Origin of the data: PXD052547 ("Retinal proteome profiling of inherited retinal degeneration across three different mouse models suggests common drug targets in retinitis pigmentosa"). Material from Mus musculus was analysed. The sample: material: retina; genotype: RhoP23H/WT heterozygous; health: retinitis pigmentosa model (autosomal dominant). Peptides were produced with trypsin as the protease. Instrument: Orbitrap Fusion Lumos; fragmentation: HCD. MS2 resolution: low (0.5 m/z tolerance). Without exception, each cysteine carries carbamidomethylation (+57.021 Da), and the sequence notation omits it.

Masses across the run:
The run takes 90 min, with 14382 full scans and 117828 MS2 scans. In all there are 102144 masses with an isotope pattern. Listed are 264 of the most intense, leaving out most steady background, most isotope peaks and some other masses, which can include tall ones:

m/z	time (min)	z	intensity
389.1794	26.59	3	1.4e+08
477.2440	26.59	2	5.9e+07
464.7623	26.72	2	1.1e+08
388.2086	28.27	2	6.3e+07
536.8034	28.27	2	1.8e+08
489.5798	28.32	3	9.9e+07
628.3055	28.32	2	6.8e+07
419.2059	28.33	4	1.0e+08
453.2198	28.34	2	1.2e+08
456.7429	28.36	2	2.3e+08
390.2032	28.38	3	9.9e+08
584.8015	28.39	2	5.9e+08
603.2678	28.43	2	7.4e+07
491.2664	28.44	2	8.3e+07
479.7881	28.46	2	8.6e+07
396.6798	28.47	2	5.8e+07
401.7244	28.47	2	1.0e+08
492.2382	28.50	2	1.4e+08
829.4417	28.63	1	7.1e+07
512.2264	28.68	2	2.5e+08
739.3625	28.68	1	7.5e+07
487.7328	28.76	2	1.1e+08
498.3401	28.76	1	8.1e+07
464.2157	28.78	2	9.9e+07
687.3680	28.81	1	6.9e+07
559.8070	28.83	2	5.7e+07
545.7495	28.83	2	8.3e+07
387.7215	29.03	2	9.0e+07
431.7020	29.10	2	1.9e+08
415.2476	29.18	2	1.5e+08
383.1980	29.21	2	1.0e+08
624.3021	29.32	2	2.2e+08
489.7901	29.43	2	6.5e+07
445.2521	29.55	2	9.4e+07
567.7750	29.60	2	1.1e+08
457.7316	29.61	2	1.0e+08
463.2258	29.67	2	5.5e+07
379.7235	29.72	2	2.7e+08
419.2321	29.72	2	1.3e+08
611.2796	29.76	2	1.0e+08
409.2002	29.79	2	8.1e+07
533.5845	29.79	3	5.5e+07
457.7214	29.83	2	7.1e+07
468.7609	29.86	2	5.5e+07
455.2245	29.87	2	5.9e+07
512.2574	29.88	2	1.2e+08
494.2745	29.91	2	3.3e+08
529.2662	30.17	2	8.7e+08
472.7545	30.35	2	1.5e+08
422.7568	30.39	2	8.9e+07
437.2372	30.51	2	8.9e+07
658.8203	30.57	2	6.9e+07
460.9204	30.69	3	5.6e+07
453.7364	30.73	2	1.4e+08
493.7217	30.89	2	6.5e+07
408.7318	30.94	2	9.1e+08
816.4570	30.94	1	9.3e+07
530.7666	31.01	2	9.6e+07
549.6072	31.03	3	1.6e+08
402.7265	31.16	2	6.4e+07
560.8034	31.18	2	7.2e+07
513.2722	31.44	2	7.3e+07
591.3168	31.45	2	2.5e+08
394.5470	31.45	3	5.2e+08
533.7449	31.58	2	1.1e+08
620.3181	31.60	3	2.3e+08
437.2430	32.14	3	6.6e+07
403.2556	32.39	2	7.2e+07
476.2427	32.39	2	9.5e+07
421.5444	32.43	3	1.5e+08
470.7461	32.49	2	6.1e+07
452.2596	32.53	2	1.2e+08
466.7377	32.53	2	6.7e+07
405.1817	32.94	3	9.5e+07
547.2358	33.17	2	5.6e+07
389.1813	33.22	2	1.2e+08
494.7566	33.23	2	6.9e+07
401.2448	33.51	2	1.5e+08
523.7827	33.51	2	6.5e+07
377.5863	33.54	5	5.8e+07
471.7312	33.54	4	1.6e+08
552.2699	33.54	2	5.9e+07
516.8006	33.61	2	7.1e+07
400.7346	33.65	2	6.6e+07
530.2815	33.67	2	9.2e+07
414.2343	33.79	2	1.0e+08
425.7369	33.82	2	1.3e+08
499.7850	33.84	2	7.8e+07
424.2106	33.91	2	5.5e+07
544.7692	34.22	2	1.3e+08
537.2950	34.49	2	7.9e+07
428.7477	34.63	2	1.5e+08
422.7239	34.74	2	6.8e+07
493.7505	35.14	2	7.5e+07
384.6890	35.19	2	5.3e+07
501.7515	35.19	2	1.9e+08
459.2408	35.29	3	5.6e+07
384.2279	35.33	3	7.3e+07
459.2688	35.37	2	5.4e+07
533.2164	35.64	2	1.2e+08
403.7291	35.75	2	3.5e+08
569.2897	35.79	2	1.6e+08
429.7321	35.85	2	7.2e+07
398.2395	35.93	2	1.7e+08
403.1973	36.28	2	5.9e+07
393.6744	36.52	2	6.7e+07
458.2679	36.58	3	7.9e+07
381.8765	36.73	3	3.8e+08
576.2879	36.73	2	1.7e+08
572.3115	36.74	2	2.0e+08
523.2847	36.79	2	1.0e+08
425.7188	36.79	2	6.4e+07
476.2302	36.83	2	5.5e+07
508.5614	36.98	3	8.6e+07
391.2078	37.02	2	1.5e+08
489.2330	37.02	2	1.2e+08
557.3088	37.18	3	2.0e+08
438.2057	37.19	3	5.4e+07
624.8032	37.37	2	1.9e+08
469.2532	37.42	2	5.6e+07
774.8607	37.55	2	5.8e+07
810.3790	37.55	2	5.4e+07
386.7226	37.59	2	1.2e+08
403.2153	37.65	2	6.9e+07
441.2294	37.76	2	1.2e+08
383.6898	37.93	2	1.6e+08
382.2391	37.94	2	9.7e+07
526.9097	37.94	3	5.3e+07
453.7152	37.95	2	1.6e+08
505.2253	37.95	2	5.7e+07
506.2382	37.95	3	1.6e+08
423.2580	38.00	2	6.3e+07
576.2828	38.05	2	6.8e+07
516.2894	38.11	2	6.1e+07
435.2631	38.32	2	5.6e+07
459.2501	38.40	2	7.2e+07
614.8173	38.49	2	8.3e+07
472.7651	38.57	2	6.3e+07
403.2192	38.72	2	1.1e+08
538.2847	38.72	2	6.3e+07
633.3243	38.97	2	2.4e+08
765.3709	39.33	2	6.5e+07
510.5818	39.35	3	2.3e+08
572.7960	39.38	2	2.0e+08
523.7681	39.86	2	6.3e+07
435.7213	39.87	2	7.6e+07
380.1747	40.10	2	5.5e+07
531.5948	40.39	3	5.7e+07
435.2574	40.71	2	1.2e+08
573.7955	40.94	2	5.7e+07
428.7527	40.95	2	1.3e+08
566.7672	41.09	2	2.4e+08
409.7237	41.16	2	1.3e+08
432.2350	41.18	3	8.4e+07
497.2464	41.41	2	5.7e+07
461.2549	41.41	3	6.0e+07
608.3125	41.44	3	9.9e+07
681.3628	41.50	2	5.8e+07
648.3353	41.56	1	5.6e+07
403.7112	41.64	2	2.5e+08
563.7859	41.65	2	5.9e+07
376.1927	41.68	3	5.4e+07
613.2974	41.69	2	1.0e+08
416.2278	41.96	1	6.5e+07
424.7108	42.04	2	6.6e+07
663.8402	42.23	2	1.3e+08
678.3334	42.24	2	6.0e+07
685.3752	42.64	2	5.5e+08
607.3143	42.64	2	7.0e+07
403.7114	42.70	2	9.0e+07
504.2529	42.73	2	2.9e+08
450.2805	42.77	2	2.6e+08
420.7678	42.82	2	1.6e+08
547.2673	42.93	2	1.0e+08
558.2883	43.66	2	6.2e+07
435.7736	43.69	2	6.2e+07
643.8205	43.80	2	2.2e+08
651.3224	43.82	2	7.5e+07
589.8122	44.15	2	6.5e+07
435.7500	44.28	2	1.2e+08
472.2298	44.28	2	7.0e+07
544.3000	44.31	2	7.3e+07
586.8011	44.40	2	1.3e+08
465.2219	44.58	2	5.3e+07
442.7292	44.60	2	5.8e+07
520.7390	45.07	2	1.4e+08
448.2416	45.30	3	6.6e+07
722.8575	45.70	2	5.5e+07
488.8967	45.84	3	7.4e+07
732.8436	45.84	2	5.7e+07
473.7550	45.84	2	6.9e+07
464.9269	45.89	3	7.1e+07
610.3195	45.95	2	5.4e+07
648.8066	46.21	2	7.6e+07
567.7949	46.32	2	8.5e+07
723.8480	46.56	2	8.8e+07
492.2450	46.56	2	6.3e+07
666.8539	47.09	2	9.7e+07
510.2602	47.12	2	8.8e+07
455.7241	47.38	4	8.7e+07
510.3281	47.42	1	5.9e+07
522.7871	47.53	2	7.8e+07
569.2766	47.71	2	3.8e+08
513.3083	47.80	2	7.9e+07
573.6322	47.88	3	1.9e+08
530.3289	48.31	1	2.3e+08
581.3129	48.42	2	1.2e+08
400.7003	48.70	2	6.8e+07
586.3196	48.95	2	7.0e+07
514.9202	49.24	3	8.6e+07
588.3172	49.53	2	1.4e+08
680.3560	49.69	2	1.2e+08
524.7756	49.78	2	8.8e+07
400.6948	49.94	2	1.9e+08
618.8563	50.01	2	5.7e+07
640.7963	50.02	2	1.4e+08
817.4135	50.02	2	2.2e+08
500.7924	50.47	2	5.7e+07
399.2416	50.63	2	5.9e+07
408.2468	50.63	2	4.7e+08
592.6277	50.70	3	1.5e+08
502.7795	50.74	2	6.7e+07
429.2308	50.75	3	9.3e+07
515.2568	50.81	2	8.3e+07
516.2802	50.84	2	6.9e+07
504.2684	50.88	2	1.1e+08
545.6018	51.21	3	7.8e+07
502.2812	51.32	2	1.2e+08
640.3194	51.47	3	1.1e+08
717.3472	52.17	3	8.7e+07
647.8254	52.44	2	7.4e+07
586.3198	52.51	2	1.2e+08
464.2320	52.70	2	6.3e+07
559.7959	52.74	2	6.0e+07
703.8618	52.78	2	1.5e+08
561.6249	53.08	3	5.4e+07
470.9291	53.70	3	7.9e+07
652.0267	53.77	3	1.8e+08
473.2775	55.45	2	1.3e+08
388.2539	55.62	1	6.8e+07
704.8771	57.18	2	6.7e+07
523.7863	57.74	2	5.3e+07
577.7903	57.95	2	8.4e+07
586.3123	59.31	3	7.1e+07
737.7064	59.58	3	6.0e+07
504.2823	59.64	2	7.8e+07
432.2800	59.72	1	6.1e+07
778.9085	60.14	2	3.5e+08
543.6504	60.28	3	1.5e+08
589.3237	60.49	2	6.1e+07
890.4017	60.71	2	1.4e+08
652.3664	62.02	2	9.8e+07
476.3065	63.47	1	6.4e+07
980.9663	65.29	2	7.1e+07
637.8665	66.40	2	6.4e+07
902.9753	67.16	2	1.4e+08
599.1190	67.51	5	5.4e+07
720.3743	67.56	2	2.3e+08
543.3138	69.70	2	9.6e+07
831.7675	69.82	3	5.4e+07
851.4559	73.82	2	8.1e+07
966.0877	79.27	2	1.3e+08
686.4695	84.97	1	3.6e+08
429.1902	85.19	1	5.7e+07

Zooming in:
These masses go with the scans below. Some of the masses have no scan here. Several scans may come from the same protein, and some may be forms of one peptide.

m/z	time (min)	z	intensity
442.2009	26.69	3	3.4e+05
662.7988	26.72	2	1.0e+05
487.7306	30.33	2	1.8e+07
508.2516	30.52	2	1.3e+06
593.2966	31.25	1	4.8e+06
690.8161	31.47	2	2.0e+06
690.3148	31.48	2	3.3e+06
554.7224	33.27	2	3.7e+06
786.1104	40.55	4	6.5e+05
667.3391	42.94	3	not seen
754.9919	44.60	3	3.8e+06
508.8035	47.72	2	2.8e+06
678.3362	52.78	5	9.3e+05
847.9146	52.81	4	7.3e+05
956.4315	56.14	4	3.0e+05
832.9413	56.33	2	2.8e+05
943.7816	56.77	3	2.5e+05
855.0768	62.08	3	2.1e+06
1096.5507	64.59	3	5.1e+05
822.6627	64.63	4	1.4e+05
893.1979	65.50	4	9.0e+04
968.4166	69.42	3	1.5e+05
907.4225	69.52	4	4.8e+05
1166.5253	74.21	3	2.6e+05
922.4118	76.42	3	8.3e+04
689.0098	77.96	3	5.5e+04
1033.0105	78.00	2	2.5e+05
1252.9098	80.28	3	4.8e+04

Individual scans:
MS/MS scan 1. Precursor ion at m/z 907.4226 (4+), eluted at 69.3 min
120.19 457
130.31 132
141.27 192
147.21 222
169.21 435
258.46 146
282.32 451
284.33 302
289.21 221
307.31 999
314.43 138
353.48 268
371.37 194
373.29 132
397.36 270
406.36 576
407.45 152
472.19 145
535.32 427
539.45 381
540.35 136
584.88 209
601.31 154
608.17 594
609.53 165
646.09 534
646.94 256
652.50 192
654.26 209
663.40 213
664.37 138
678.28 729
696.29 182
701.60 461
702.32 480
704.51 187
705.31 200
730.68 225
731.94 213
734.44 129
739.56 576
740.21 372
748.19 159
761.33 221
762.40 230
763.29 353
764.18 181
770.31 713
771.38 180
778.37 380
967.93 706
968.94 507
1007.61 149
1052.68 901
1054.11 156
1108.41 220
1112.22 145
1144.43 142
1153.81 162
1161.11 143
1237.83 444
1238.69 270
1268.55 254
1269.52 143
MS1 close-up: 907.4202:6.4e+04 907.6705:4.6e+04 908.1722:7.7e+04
Peptide candidates:
#1 KAHCLSEVEHDTMPADLPAIAADFVEDQEVCK via the M+1 peak (0.90)
Protein: Albumin (Alb, P07724)
Annotation: 307.31 y2, 678.28 b18(3+), 770.31 b13(2+), 967.93 b17(2+), 608.17 b16(3+), 739.56 b20(3+), 406.36 y3, 646.09 b17(3+), 120.19 Imm-F, 169.21 b3(2+), 535.32 y4, 778.37 y6, 763.29 b21(3+), 1268.55 y10, 762.40 y13(2+), 147.21 y1, 289.21 y2-H2O, 663.40 y5, 654.26 b11(2+), 704.51 b12(2+), 1153.81 y9, 407.45 y3 iso1, 1007.61 b18-H2O(2+), 1269.52 y10 iso1, 1144.43 b21(2+)

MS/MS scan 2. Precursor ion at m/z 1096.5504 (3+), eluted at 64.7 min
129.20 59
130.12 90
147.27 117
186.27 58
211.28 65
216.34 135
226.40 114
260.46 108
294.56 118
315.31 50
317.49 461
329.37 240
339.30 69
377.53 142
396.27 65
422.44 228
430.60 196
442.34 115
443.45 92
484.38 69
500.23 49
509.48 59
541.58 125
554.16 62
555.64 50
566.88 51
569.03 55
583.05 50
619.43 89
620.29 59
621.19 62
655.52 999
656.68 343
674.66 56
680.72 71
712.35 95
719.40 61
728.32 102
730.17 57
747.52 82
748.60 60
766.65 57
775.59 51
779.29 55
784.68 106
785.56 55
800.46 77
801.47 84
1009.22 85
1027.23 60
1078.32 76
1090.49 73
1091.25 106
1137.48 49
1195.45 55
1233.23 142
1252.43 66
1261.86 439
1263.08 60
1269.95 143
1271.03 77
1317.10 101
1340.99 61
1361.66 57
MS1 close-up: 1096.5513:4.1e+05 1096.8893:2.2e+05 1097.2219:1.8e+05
Peptide candidates:
#1 KPPVPLDWAEVQSQGEANADQQNEPQLGLK via the M+1 peak (0.25)
#2 KPPVPLDWAEVQ[Deamidated]SQGEANADQQNEPQLGLK (0.20)
#3 KPPVPLDWAEVQSQGEAN[Deamidated]ADQQNEPQLGLK (0.20)
#4 KPPVPLDWAEVQSQ[Deamidated]GEANADQQNEPQLGLK (0.10)
#5 another sequence or form (0.25)
Protein: SUMO-activating enzyme subunit 2 (Uba2, Q9Z1F9), if the peptide is right
Annotation (best match): 655.52 y6, 317.49 y3, 1261.86 y23-H2O(2+), 656.68 y6 iso1, 422.44 b4, 430.60 y4, 1269.95 y11, 541.58 y5-NH3, 147.27 y1, 226.40 b2, 260.46 y2, 784.68 y7, 728.32 y13(2+), 1317.10 b24(2+), 747.52 b7, 1090.49 prec-H2O(3+), 1252.43 b23(2+), 1340.99 y12, 766.65 y7-H2O, 785.56 y7 iso1, 1195.45 b22(2+)

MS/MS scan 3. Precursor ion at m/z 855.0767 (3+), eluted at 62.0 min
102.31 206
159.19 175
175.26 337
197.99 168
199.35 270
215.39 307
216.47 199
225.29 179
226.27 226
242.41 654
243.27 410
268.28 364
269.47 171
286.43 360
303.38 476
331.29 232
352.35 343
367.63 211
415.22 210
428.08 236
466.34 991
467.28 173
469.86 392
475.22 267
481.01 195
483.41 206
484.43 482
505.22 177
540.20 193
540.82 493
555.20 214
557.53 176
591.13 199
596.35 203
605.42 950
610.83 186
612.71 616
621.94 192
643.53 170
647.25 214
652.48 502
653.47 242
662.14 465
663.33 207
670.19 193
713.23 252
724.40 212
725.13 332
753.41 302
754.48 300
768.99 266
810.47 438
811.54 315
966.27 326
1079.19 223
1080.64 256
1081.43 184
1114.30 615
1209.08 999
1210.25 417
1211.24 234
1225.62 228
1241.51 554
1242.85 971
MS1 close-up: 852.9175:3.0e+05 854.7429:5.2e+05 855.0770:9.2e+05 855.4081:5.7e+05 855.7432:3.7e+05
Peptide candidates:
#1 TIHQEDELIEIQSDTGTWYQR via the M+1 peak (0.80)
#2 TIHQ[Deamidated]EDELIEIQSDTGTWYQR (0.05)
#3 another sequence or form (0.15)
Protein: Synaptic vesicle glycoprotein 2A (Sv2a, Q9JIS5)
Annotation (best match): 466.34 y3, 652.48 y4, 303.38 y2, 810.47 y6, 352.35 b3, 175.26 y1, 215.39 b2, 753.41 y5, 768.99 b13(2+), 653.47 y4 iso1, 724.40 b6, 557.53 y9(2+), 159.19 Imm-W, 467.28 y3 iso1

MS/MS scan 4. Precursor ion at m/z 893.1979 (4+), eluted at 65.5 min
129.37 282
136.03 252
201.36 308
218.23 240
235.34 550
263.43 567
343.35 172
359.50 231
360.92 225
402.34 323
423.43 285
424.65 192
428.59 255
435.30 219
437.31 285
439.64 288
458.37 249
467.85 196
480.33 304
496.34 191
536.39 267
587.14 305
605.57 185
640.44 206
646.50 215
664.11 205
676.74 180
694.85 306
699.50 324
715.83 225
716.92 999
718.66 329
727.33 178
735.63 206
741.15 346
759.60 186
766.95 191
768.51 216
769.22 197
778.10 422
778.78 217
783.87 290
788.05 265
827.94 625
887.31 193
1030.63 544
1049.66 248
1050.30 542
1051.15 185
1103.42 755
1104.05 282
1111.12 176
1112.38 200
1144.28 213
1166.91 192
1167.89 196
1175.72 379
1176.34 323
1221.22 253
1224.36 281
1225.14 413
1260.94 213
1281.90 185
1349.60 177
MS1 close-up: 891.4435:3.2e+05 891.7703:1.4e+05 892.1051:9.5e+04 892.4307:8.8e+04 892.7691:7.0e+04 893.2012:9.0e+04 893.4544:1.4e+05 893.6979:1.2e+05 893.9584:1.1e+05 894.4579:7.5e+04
Peptide candidates:
#1 VYCGPSPSCLVQ[Deamidated]SSSLSNAHIDYTTKPAIIFR (0.30)
#2 VYCGPSPSCLVQSSSLSN[Deamidated]AHIDYTTKPAIIFR (0.05)
#3 another sequence or form (0.65)
Protein: Host cell factor 1 (Hcfc1, Q61191), if the peptide is right
Annotation (best match): 716.92 y6, 263.43 b2, 235.34 a2, 1050.30 y29(3+), 1225.14 y22(2+), 1175.72 y21(2+), 480.33 b4, 423.43 b3, 435.30 y3, 646.50 b6-H2O, 1166.91 y21-H2O(2+), 605.57 y10(2+), 1281.90 y23(2+), 1111.12 y20(2+)

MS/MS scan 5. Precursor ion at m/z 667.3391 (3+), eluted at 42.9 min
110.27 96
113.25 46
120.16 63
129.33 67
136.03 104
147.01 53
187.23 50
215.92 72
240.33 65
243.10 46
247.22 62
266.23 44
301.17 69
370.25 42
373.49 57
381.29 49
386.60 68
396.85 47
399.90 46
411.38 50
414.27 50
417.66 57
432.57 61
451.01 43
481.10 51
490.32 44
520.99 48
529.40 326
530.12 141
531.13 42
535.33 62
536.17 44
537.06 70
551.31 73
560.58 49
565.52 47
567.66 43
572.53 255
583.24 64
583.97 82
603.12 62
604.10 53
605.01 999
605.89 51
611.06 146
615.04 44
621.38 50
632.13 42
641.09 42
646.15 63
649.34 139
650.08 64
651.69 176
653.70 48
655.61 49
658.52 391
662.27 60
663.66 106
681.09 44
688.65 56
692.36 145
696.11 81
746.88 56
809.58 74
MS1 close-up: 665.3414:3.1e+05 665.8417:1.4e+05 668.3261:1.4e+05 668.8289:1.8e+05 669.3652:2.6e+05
Peptide candidates: none found

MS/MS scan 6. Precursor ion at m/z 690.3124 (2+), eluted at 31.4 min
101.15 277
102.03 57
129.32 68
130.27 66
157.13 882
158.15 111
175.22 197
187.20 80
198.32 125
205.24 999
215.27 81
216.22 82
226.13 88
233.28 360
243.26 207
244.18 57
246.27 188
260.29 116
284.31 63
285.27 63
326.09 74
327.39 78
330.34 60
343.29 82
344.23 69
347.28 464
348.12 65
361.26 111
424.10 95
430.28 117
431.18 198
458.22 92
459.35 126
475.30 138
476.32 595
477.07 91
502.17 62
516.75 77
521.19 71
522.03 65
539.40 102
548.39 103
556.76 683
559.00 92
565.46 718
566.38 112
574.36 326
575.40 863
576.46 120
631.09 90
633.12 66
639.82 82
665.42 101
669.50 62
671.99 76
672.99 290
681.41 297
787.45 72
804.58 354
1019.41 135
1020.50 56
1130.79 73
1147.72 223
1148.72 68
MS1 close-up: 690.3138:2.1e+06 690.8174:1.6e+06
Peptide candidates:
#1 TMQNTNDVETAR (0.99)
Protein: Catenin beta-1 (Ctnnb1, Q02248)
Annotation: 205.24 a2, 157.13 y1-H2O, 575.40 y5, 565.46 y10-H2O(2+), 476.32 y4, 347.28 y3, 233.28 b2, 804.58 y7, 574.36 y10(2+), 681.41 prec-H2O(2+), 1147.72 y10, 175.22 y1, 246.27 y2, 475.30 b4, 459.35 y4-NH3, 361.26 b3, 548.39 a5, 458.22 b4-NH3, 631.09 y11-H2O(2+), 343.29 b3-H2O, 639.82 y11(2+), 215.27 b2-H2O, 1148.72 y10 iso1, 330.34 y3-NH3

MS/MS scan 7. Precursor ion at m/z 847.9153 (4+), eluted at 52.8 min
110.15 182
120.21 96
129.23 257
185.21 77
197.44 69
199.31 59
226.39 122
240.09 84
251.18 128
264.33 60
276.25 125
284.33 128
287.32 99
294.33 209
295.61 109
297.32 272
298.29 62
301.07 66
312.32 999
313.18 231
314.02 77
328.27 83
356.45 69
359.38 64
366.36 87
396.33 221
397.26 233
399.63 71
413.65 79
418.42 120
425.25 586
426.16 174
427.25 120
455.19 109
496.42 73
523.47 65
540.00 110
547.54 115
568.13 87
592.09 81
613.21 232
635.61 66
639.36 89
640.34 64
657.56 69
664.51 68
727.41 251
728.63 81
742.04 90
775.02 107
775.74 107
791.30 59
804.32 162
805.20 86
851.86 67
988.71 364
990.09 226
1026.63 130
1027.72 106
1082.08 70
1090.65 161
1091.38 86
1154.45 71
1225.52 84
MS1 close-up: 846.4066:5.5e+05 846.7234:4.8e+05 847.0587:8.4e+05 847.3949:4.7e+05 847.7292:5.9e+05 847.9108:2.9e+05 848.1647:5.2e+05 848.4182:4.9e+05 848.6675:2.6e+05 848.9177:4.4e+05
Peptide candidates:
#1 SSHLPTEVTEKPQAVPVSFEFSEAKDEN[Deamidated]ER (0.30)
#2 another sequence or form (0.70)
Protein: Microtubule-associated protein 1B (Map1b, P14873), if the peptide is right
Annotation: 312.32 b6(2+) or b3, 425.25 b4, 988.71 y26(3+), 727.41 y19(3+), 397.26 a4, 613.21 y10(2+), 396.33 y6(2+), 110.15 Imm-H, 426.16 b4 iso1, 1090.65 y19(2+), 1026.63 y27(3+), 540.00 y9(2+), 120.21 Imm-F, 568.13 b16(3+), 1225.52 y10, 496.42 y8(2+), 1154.45 y20(2+), 791.30 y6

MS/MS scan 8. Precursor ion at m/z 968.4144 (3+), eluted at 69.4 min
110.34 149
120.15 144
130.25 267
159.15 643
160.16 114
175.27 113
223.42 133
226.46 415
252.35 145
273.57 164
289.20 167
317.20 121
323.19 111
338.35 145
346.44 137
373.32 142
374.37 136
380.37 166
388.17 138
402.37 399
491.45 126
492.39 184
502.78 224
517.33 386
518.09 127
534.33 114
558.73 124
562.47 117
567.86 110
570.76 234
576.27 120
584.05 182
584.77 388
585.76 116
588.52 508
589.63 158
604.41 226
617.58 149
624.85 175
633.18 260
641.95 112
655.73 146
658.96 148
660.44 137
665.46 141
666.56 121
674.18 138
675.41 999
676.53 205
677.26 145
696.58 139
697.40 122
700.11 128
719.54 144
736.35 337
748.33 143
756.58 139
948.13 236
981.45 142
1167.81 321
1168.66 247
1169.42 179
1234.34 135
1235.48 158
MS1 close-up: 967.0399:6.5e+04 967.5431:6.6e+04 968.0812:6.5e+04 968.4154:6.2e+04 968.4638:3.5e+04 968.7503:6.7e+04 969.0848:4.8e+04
Peptide candidates:
#1 ANHGPGMAMNWPQFEDEEWSADLNR via the M+1 peak (0.65)
#2 ANHGPGMAMNWPQ[Deamidated]FEDEEWSADLNR (0.15)
#3 ANHGPGMAMN[Deamidated]WPQFEDEEWSADLNR (0.05)
#4 another sequence or form (0.15)
Protein: a variant or close relative of Protein kinase C and casein kinase substrate in neurons protein 2 (Pacsin2, Q9WVE8)
Annotation (best match): 675.41 y6, 159.15 Imm-W, 588.52 y5, 402.37 y3, 517.33 y4, 736.35 b8, 633.18 b12(2+), 948.13 b17-H2O(2+), 676.53 y6 iso1, 289.20 y2, 380.37 b4, 589.63 y5 iso1, 338.35 y6(2+), 120.15 Imm-F, 981.45 b10, 665.46 b7, 491.45 b10(2+), 534.33 b6, 175.27 y1, 323.19 b3

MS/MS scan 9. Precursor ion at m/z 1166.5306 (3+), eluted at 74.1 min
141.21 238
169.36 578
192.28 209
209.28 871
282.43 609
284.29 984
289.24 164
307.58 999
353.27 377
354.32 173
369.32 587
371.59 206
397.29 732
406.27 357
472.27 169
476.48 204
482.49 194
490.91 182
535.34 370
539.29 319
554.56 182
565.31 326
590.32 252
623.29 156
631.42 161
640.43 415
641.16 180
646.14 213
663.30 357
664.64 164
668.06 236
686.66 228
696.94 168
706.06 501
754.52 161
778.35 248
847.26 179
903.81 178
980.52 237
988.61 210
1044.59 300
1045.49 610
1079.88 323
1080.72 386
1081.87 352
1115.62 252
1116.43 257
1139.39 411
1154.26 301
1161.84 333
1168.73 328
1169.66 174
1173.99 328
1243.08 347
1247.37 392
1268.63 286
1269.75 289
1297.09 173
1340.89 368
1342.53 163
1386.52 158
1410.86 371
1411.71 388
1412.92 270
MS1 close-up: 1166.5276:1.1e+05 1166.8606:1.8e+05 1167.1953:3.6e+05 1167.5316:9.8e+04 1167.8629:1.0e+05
Peptide candidates:
#1 AHCLSEVEHDTMPADLPAIAADFVEDQEVCK (0.99)
Protein: Albumin (Alb, P07724)
Annotation: 307.58 y2, 209.28 b2, 369.32 b3, 706.06 b12(2+) or y12(2+), 640.43 b11(2+), 1411.71 y12 iso1, 1410.86 y12, 535.34 y4, 663.30 y5, 406.27 y3, 1044.59 b19(2+) or y19(2+), 1268.63 y10, 1115.62 b21(2+), 778.35 y6, 482.49 b4, 289.24 y2-H2O, 754.52 b13(2+)

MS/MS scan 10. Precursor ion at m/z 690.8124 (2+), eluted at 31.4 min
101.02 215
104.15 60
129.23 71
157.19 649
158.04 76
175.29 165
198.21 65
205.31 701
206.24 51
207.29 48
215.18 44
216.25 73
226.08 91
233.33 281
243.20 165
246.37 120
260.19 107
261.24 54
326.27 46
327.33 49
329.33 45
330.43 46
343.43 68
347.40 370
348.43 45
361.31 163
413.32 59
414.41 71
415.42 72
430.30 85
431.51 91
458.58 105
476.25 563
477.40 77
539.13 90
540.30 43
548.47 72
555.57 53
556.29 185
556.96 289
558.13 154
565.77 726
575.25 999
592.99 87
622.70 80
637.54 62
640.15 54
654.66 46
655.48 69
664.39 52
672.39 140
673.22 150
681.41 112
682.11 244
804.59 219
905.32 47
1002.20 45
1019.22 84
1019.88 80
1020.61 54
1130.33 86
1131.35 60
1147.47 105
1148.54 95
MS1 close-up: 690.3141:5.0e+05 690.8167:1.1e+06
Peptide candidates:
#1 TMQNTNDVETAR via the M+1 peak (0.55)
#2 TMQN[Deamidated]TNDVETAR (0.35)
#3 another sequence or form (0.10)
Protein: Catenin beta-1 (Ctnnb1, Q02248)
Annotation (best match): 575.25 y5, 565.77 y10-H2O(2+), 205.31 a2, 157.19 y1-H2O, 476.25 y4, 347.40 y3, 233.33 b2, 804.59 y7, 175.29 y1, 361.31 b3, 672.39 b6-H2O, 246.37 y2, 681.41 prec-H2O(2+), 1147.47 y10, 1148.54 y10 iso1, 1019.88 y9, 477.40 y4 iso1, 548.47 a5, 343.43 b3-H2O, 104.15 Imm-M, 640.15 y11(2+), 330.43 y3-NH3, 329.33 y3-H2O, 215.18 b2-H2O

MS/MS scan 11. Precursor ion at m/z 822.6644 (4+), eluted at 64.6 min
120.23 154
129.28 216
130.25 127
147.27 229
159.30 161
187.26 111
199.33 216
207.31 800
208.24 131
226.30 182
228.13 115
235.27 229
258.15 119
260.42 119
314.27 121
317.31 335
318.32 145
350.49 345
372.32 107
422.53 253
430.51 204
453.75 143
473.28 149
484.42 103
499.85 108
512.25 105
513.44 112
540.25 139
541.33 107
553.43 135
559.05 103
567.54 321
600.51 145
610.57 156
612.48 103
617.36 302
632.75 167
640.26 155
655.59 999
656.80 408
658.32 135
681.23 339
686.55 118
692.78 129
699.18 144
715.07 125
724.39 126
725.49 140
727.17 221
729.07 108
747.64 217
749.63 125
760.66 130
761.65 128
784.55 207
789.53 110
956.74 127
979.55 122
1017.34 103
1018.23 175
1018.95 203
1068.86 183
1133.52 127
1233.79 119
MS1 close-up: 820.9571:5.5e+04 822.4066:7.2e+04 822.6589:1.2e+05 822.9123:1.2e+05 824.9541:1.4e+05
Peptide candidates:
#1 KPPVPLDWAEVQSQGEANADQQNEPQLGLK via the M+1 peak (0.80)
#2 another sequence or form (0.20)
Protein: SUMO-activating enzyme subunit 2 (Uba2, Q9Z1F9), if the peptide is right
Annotation: 655.59 y6, 681.23 b12(2+), 317.31 y3, 567.54 b10(2+), 422.53 b4, 147.27 y1, 747.64 b7, 129.28 y1-H2O, 784.55 y7, 430.51 y4, 1068.86 y20-H2O(2+), 226.30 b2, 260.42 y2 or b5(2+)

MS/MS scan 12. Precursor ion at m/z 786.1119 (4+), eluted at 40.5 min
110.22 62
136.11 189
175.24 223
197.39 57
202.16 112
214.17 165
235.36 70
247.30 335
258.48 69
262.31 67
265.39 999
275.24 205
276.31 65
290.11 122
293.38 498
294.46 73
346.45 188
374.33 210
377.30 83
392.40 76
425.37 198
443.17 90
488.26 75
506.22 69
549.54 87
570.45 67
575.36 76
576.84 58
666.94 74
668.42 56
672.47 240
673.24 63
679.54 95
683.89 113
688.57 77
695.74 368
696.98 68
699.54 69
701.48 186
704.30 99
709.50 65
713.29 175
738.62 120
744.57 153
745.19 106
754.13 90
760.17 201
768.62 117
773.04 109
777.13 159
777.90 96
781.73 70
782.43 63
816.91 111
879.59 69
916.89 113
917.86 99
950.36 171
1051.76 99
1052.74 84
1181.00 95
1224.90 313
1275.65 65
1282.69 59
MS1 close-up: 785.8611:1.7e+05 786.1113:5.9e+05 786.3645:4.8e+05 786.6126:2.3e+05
Peptide candidates:
#1 EYVNSTSEESHDEDEIRPVQQQDLHR via the M+1 peak (0.75)
#2 EYVNSTSEESHDEDEIRPVQQ[Deamidated]QDLHR (0.05)
#3 EYVNSTSEESHDEDEIRPVQ[Deamidated]QQDLHR (0.05)
#4 another sequence or form (0.15)
Protein: Outer mitochondrial transmembrane helix translocase (Atad1, Q9D5T0)
Annotation (best match): 265.39 a2, 293.38 b2, 695.74 y11(2+) or y17-H2O(3+), 672.47 y16(3+), 175.24 y1, 374.33 b3-H2O, 275.24 b2-H2O, 760.17 y12(2+), 425.37 y3, 136.11 Imm-Y, 950.36 y24(3+), 744.57 y18(3+), 1051.76 y17(2+), 1181.00 y19(2+), 392.40 b3, 575.36 b5-H2O, 488.26 b4-H2O, 506.22 b4, 110.22 Imm-H, 668.42 y5

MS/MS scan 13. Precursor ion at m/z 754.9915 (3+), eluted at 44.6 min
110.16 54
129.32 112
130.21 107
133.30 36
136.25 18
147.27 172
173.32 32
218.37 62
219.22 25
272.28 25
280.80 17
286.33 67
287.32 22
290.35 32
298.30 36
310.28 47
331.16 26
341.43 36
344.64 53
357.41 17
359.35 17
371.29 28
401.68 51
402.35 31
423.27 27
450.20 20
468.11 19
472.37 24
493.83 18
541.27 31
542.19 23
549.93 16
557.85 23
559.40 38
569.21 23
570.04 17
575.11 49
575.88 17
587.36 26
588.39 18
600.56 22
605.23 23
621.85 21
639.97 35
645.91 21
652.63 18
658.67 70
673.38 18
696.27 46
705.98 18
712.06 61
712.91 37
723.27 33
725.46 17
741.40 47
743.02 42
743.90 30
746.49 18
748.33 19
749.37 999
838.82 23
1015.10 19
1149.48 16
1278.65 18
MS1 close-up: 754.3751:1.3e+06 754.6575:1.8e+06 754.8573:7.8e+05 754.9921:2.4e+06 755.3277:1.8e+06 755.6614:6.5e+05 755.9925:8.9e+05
Peptide candidates:
#1 ECCHGDLLECADDRAELAK via the M+1 peak (0.45)
#2 ECCHGDLLECADDR[Deamidated]AELAK (0.10)
#3 another sequence or form (0.45)
Protein: Albumin (Alb, P07724), if the peptide is right
Annotation (best match): 147.27 y1, 129.32 y1-H2O, 218.37 y2, 110.16 Imm-H, 575.11 y10(2+), 741.40 b6-H2O, 696.27 y12(2+), 290.35 b2, 587.36 b4, 272.28 b2-H2O, 838.82 y15(2+), 557.85 b9(2+)

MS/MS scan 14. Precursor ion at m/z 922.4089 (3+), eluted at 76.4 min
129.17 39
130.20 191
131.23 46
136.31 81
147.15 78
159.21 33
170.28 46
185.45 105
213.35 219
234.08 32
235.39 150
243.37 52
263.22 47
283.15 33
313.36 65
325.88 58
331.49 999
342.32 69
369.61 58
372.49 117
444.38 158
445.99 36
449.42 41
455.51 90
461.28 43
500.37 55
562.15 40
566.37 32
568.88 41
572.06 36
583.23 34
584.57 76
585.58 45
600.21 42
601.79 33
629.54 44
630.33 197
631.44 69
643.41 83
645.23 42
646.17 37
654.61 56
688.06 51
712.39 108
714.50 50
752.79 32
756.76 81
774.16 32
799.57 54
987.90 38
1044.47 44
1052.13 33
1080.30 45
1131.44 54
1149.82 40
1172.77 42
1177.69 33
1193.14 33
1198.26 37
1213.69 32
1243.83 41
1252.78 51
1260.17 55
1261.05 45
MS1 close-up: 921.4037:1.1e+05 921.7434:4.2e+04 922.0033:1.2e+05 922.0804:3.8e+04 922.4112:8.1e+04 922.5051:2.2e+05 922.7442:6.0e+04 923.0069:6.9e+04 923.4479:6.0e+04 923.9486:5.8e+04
Peptide candidates: unidentified

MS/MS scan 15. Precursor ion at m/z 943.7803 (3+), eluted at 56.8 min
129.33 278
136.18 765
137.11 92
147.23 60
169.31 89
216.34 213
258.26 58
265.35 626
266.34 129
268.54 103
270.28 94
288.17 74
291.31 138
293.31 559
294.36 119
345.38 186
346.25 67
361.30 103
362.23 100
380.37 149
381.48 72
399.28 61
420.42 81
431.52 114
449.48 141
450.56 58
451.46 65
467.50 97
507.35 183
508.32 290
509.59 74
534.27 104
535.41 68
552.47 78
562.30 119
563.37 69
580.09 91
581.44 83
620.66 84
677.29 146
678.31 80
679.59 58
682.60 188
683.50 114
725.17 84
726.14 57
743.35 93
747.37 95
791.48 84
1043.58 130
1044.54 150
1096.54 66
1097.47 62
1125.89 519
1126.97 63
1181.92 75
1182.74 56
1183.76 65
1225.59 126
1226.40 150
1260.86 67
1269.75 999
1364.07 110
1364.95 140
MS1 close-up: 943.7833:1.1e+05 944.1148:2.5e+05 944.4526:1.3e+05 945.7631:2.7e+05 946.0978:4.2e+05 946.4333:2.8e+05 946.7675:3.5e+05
Peptide candidates:
#1 YESSLYSQEYSKPAVASFNGLSEGSK via the M+1 peak (0.45)
#2 YESSLYSQEYSKPAVASFN[Deamidated]GLSEGSK (0.35)
#3 YESSLYSQ[Deamidated]EYSKPAVASFNGLSEGSK (0.05)
#4 another sequence or form (0.15)
Protein: Microtubule-associated protein 1B (Map1b, P14873)
Annotation (best match): 1269.75 b23(2+), 136.18 Imm-Y, 265.35 a2, 293.31 b2, 129.33 y1-H2O, 216.34 y2-H2O, 682.60 y14(2+), 507.35 y5, 380.37 b3, 677.29 y7, 291.31 y3, 1043.58 y20(2+), 1225.59 y23(2+), 562.30 b5-H2O, 467.50 b4, 743.35 b6, 791.48 y8, 620.66 y6, 581.44 y17(3+), 420.42 y4, 678.31 y7 iso1, 552.47 a5, 1181.92 y22(2+), 147.23 y1

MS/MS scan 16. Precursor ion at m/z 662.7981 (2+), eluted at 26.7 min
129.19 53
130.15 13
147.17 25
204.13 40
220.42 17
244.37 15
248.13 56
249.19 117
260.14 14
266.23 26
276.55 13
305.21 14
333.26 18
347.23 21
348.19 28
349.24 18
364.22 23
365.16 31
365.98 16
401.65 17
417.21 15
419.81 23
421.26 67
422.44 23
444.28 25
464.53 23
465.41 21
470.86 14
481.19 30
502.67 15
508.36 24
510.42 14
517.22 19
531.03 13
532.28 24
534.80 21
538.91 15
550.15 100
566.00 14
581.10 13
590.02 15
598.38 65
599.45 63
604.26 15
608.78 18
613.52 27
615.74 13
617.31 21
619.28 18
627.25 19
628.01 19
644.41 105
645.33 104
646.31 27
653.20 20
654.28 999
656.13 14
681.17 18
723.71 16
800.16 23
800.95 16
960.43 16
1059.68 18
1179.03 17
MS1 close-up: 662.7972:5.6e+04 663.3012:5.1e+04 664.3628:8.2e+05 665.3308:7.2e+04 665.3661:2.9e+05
Peptide candidates:
#1 QHVCHIEGCGK (0.99)
Protein: Transcription factor Sp4 (Sp4, Q62445)
Annotation: 654.28 prec-H2O(2+), 249.19 b2-NH3, 644.41 b5-H2O, 550.15 y5, 421.26 y4, 248.13 b2-H2O, 129.19 y1-H2O, 204.13 y2, 365.16 b3, 348.19 b3-NH3, 266.23 b2, 147.17 y1, 532.28 y5-H2O, 508.36 b4-NH3, 422.44 y4 iso1, 364.22 y3

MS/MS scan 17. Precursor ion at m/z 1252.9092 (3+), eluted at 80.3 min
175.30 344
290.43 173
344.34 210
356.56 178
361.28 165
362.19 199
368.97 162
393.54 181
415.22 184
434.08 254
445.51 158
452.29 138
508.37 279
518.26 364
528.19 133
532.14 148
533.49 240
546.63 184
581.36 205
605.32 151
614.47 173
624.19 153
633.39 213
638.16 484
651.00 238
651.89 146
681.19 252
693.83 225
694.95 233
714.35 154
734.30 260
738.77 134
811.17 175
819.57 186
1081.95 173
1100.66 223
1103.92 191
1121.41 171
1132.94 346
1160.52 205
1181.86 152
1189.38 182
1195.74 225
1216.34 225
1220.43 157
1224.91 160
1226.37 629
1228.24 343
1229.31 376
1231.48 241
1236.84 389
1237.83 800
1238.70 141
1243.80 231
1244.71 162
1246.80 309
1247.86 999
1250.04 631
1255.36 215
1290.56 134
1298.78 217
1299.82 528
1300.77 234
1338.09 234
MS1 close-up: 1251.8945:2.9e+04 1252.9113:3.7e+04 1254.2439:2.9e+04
Peptide candidates: not identified

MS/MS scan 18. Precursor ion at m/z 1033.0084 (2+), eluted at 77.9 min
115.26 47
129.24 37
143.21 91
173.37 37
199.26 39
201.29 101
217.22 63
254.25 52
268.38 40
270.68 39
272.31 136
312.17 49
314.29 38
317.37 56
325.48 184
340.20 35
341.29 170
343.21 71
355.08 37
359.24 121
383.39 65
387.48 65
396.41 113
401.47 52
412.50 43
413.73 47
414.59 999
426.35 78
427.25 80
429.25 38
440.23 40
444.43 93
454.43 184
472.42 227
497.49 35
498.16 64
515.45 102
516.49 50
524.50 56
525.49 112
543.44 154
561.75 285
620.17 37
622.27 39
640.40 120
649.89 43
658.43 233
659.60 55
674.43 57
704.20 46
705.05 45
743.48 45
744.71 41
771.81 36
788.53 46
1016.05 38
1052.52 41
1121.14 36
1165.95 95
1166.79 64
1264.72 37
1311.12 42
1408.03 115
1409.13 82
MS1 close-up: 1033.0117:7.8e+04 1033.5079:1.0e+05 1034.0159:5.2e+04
Peptide candidates:
#1 AAESLADPTEYENLFPGLK (0.99)
Protein: Coatomer subunit beta' (Copb2, O55029)
Annotation: 414.59 y4, 658.43 b7, 472.42 b5, 454.43 b5-H2O, 341.29 b4-H2O, 543.44 b6, 272.31 b3, 359.24 b4, 640.40 b7-H2O, 1408.03 y12, 396.41 y4-H2O, 525.49 b6-H2O, 515.45 a6, 444.43 a5, 143.21 b2, 1409.13 y12 iso1, 317.37 y3, 659.60 b7 iso1, 254.25 b3-H2O, 115.26 a2, 129.24 y1-H2O

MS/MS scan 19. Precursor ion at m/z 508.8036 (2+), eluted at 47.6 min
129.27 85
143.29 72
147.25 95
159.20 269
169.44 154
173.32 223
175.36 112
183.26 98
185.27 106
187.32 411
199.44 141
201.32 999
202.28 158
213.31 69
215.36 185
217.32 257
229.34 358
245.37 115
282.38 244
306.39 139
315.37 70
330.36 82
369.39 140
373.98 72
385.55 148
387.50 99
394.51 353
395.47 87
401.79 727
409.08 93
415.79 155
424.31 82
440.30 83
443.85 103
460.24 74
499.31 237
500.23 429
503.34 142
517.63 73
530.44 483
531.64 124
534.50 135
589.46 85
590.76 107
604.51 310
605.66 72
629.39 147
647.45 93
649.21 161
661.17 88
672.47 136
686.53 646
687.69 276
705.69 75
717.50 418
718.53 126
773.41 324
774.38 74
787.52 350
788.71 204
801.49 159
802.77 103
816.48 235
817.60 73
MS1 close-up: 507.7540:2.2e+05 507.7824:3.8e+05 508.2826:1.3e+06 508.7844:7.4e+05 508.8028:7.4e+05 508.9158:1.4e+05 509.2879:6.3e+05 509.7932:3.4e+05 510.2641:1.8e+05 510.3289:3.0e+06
Peptide candidates:
#1 VTVLTLQDK (0.70)
#2 another sequence or form (0.30)
Protein: SUMO-activating enzyme subunit 2 (Uba2, Q9Z1F9), if the peptide is right
Annotation: 201.32 b2, 500.23 prec-H2O(2+), 717.50 y6, 604.51 y5, 282.38 b3-H2O, 816.48 y7, 173.32 a2, 503.34 y4, 718.53 y6 iso1, 183.26 b2-H2O, 147.25 y1, 409.08 y7(2+), 129.27 y1-H2O, 817.60 y7 iso1, 605.66 y5 iso1

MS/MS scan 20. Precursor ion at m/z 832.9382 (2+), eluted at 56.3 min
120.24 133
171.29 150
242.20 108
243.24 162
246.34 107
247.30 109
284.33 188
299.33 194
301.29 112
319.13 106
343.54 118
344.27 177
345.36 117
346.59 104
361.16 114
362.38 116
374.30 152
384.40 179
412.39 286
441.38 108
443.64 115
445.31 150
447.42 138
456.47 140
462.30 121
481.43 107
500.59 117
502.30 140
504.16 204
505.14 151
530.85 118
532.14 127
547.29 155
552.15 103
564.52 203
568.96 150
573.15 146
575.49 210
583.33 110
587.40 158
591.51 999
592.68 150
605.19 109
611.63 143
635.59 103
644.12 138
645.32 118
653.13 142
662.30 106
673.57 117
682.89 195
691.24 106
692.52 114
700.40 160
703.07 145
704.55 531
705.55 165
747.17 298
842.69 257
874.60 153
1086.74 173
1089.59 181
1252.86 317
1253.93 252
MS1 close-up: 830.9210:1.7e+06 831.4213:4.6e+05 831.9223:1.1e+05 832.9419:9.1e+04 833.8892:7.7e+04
Peptide candidates:
#1 LGLQYSQGLISGSNAR via the M+1 peak (0.85)
#2 another sequence or form (0.15)
Protein: Translation initiation factor eIF2B subunit delta (Eif2b4, Q61749)
Annotation: 591.51 y6, 704.55 y7, 1252.86 y12, 412.39 b4, 1253.93 y12 iso1, 575.49 b5, 504.16 y5, 284.33 b3, 1089.59 y11, 384.40 a4, 705.55 y7 iso1, 874.60 y9, 171.29 b2, 592.68 y6 iso1, 447.42 y4, 246.34 y2, 691.24 y13(2+), 662.30 b6

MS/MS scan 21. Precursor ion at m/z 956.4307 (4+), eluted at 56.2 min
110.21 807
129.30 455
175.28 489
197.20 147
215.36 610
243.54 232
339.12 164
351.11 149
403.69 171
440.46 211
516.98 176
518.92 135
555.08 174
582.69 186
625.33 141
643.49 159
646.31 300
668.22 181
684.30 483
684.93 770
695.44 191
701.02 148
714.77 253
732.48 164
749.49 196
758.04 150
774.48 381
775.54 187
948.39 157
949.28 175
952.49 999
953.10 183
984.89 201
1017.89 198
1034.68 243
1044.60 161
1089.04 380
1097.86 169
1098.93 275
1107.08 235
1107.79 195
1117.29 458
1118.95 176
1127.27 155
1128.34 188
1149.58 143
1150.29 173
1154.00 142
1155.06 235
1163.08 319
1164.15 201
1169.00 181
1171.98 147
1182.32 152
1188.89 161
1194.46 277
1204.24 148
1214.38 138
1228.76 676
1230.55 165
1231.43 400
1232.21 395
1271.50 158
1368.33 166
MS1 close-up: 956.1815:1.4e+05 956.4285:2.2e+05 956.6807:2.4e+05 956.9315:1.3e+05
Peptide candidates:
#1 ELNSNHDGADETSEKEQQEAIEHIDEVQNEIDR via the M+1 peak (0.85)
#2 another sequence or form (0.15)
Protein: a variant or close relative of Protein SET (Set, Q9EQU5)
Annotation: 110.21 Imm-H, 215.36 a2, 175.28 y1, 684.30 y11(2+), 1117.29 y9, 774.48 y6, 1089.04 y28(3+), 646.31 y5, 1107.08 b20(2+), 695.44 b6, 775.54 y6 iso1, 1230.55 y10, 1127.27 y29(3+)

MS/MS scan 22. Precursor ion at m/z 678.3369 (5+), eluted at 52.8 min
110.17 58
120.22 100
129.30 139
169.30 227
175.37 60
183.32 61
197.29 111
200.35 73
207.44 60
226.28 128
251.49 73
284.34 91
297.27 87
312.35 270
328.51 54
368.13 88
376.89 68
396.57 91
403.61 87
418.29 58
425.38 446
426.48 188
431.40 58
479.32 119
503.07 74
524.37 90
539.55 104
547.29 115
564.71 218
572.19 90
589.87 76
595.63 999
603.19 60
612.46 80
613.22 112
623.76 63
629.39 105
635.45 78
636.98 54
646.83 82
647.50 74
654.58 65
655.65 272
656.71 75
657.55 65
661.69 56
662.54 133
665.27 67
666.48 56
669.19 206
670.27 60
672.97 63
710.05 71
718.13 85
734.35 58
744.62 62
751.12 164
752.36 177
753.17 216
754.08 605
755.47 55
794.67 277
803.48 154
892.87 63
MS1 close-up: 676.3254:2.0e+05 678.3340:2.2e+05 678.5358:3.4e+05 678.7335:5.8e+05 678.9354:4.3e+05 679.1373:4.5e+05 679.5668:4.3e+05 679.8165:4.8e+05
Peptide candidates:
#1 SSHLPTEVTEKPQAVPVSFEFSEAKDENER (0.99)
Protein: Microtubule-associated protein 1B (Map1b, P14873)
Annotation: 595.63 y15(3+), 425.38 b4, 312.35 b3 or b6(2+), 752.36 b7, 751.12 y12(2+), 662.54 y5, 547.29 y4, 613.22 y10(2+), 539.55 y9(2+), 120.22 Imm-F, 284.34 a3, 718.13 b13(2+), 376.89 b7(2+), 418.29 y3, 431.40 y7(2+), 110.17 Imm-H

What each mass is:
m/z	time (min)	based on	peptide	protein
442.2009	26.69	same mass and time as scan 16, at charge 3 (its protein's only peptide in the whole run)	QHVCHIEGCGK	Sp4 (rests on one peptide)
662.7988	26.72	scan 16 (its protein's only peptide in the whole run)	QHVCHIEGCGK	Sp4 (rests on one peptide)
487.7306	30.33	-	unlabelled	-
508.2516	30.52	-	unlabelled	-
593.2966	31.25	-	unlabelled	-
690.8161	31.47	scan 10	TMQNTNDVETAR via the M+1 peak (uncertain)	Ctnnb1
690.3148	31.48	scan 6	TMQNTNDVETAR	Ctnnb1
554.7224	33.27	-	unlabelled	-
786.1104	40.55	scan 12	EYVNSTSEESHDEDEIRPVQQQDLHR via the M+1 peak (modification uncertain)	Atad1
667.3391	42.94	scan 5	unlabelled	-
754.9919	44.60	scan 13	ECCHGDLLECADDRAELAK via the M+1 peak (only a guess)	Alb, if the peptide is right
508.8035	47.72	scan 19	VTVLTLQDK (uncertain)	Uba2, if the peptide is right
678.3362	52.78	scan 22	SSHLPTEVTEKPQAVPVSFEFSEAKDENER	Map1b
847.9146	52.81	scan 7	SSHLPTEVTEKPQAVPVSFEFSEAKDEN[Deamidated]ER (only a guess)	Map1b, if the peptide is right
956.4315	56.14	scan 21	ELNSNHDGADETSEKEQQEAIEHIDEVQNEIDR via the M+1 peak	a variant or close relative of Set
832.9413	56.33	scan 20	LGLQYSQGLISGSNAR via the M+1 peak	Eif2b4
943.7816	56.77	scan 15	YESSLYSQEYSKPAVASFNGLSEGSK via the M+1 peak (modification uncertain)	Map1b
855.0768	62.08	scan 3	TIHQEDELIEIQSDTGTWYQR via the M+1 peak (uncertain)	Sv2a
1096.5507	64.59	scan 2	KPPVPLDWAEVQSQGEANADQQNEPQLGLK via the M+1 peak (only a guess)	Uba2, if the peptide is right
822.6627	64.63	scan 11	KPPVPLDWAEVQSQGEANADQQNEPQLGLK via the M+1 peak (uncertain)	Uba2, if the peptide is right
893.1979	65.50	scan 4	VYCGPSPSCLVQ[Deamidated]SSSLSNAHIDYTTKPAIIFR (only a guess)	Hcfc1, if the peptide is right
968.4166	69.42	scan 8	ANHGPGMAMNWPQFEDEEWSADLNR via the M+1 peak (modification uncertain)	a variant or close relative of Pacsin2
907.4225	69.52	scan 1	KAHCLSEVEHDTMPADLPAIAADFVEDQEVCK via the M+1 peak	Alb
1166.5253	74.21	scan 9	AHCLSEVEHDTMPADLPAIAADFVEDQEVCK	Alb
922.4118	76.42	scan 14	unlabelled	-
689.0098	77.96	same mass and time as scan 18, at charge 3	AAESLADPTEYENLFPGLK	Copb2
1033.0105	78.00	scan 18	AAESLADPTEYENLFPGLK	Copb2
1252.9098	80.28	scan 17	unlabelled	-

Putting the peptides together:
- Scans 1 and 9: 2 peptides of Albumin (Alb, P07724). These scans cover residues 310-341 of its 608 residues. Scan 13 may belong here too.
- Scans 15 and 22: 2 peptides of Microtubule-associated protein 1B (Map1b, P14873). These scans cover residues 1162-1187 and 1340-1369 of its 2464 residues. Scan 7 may belong here too.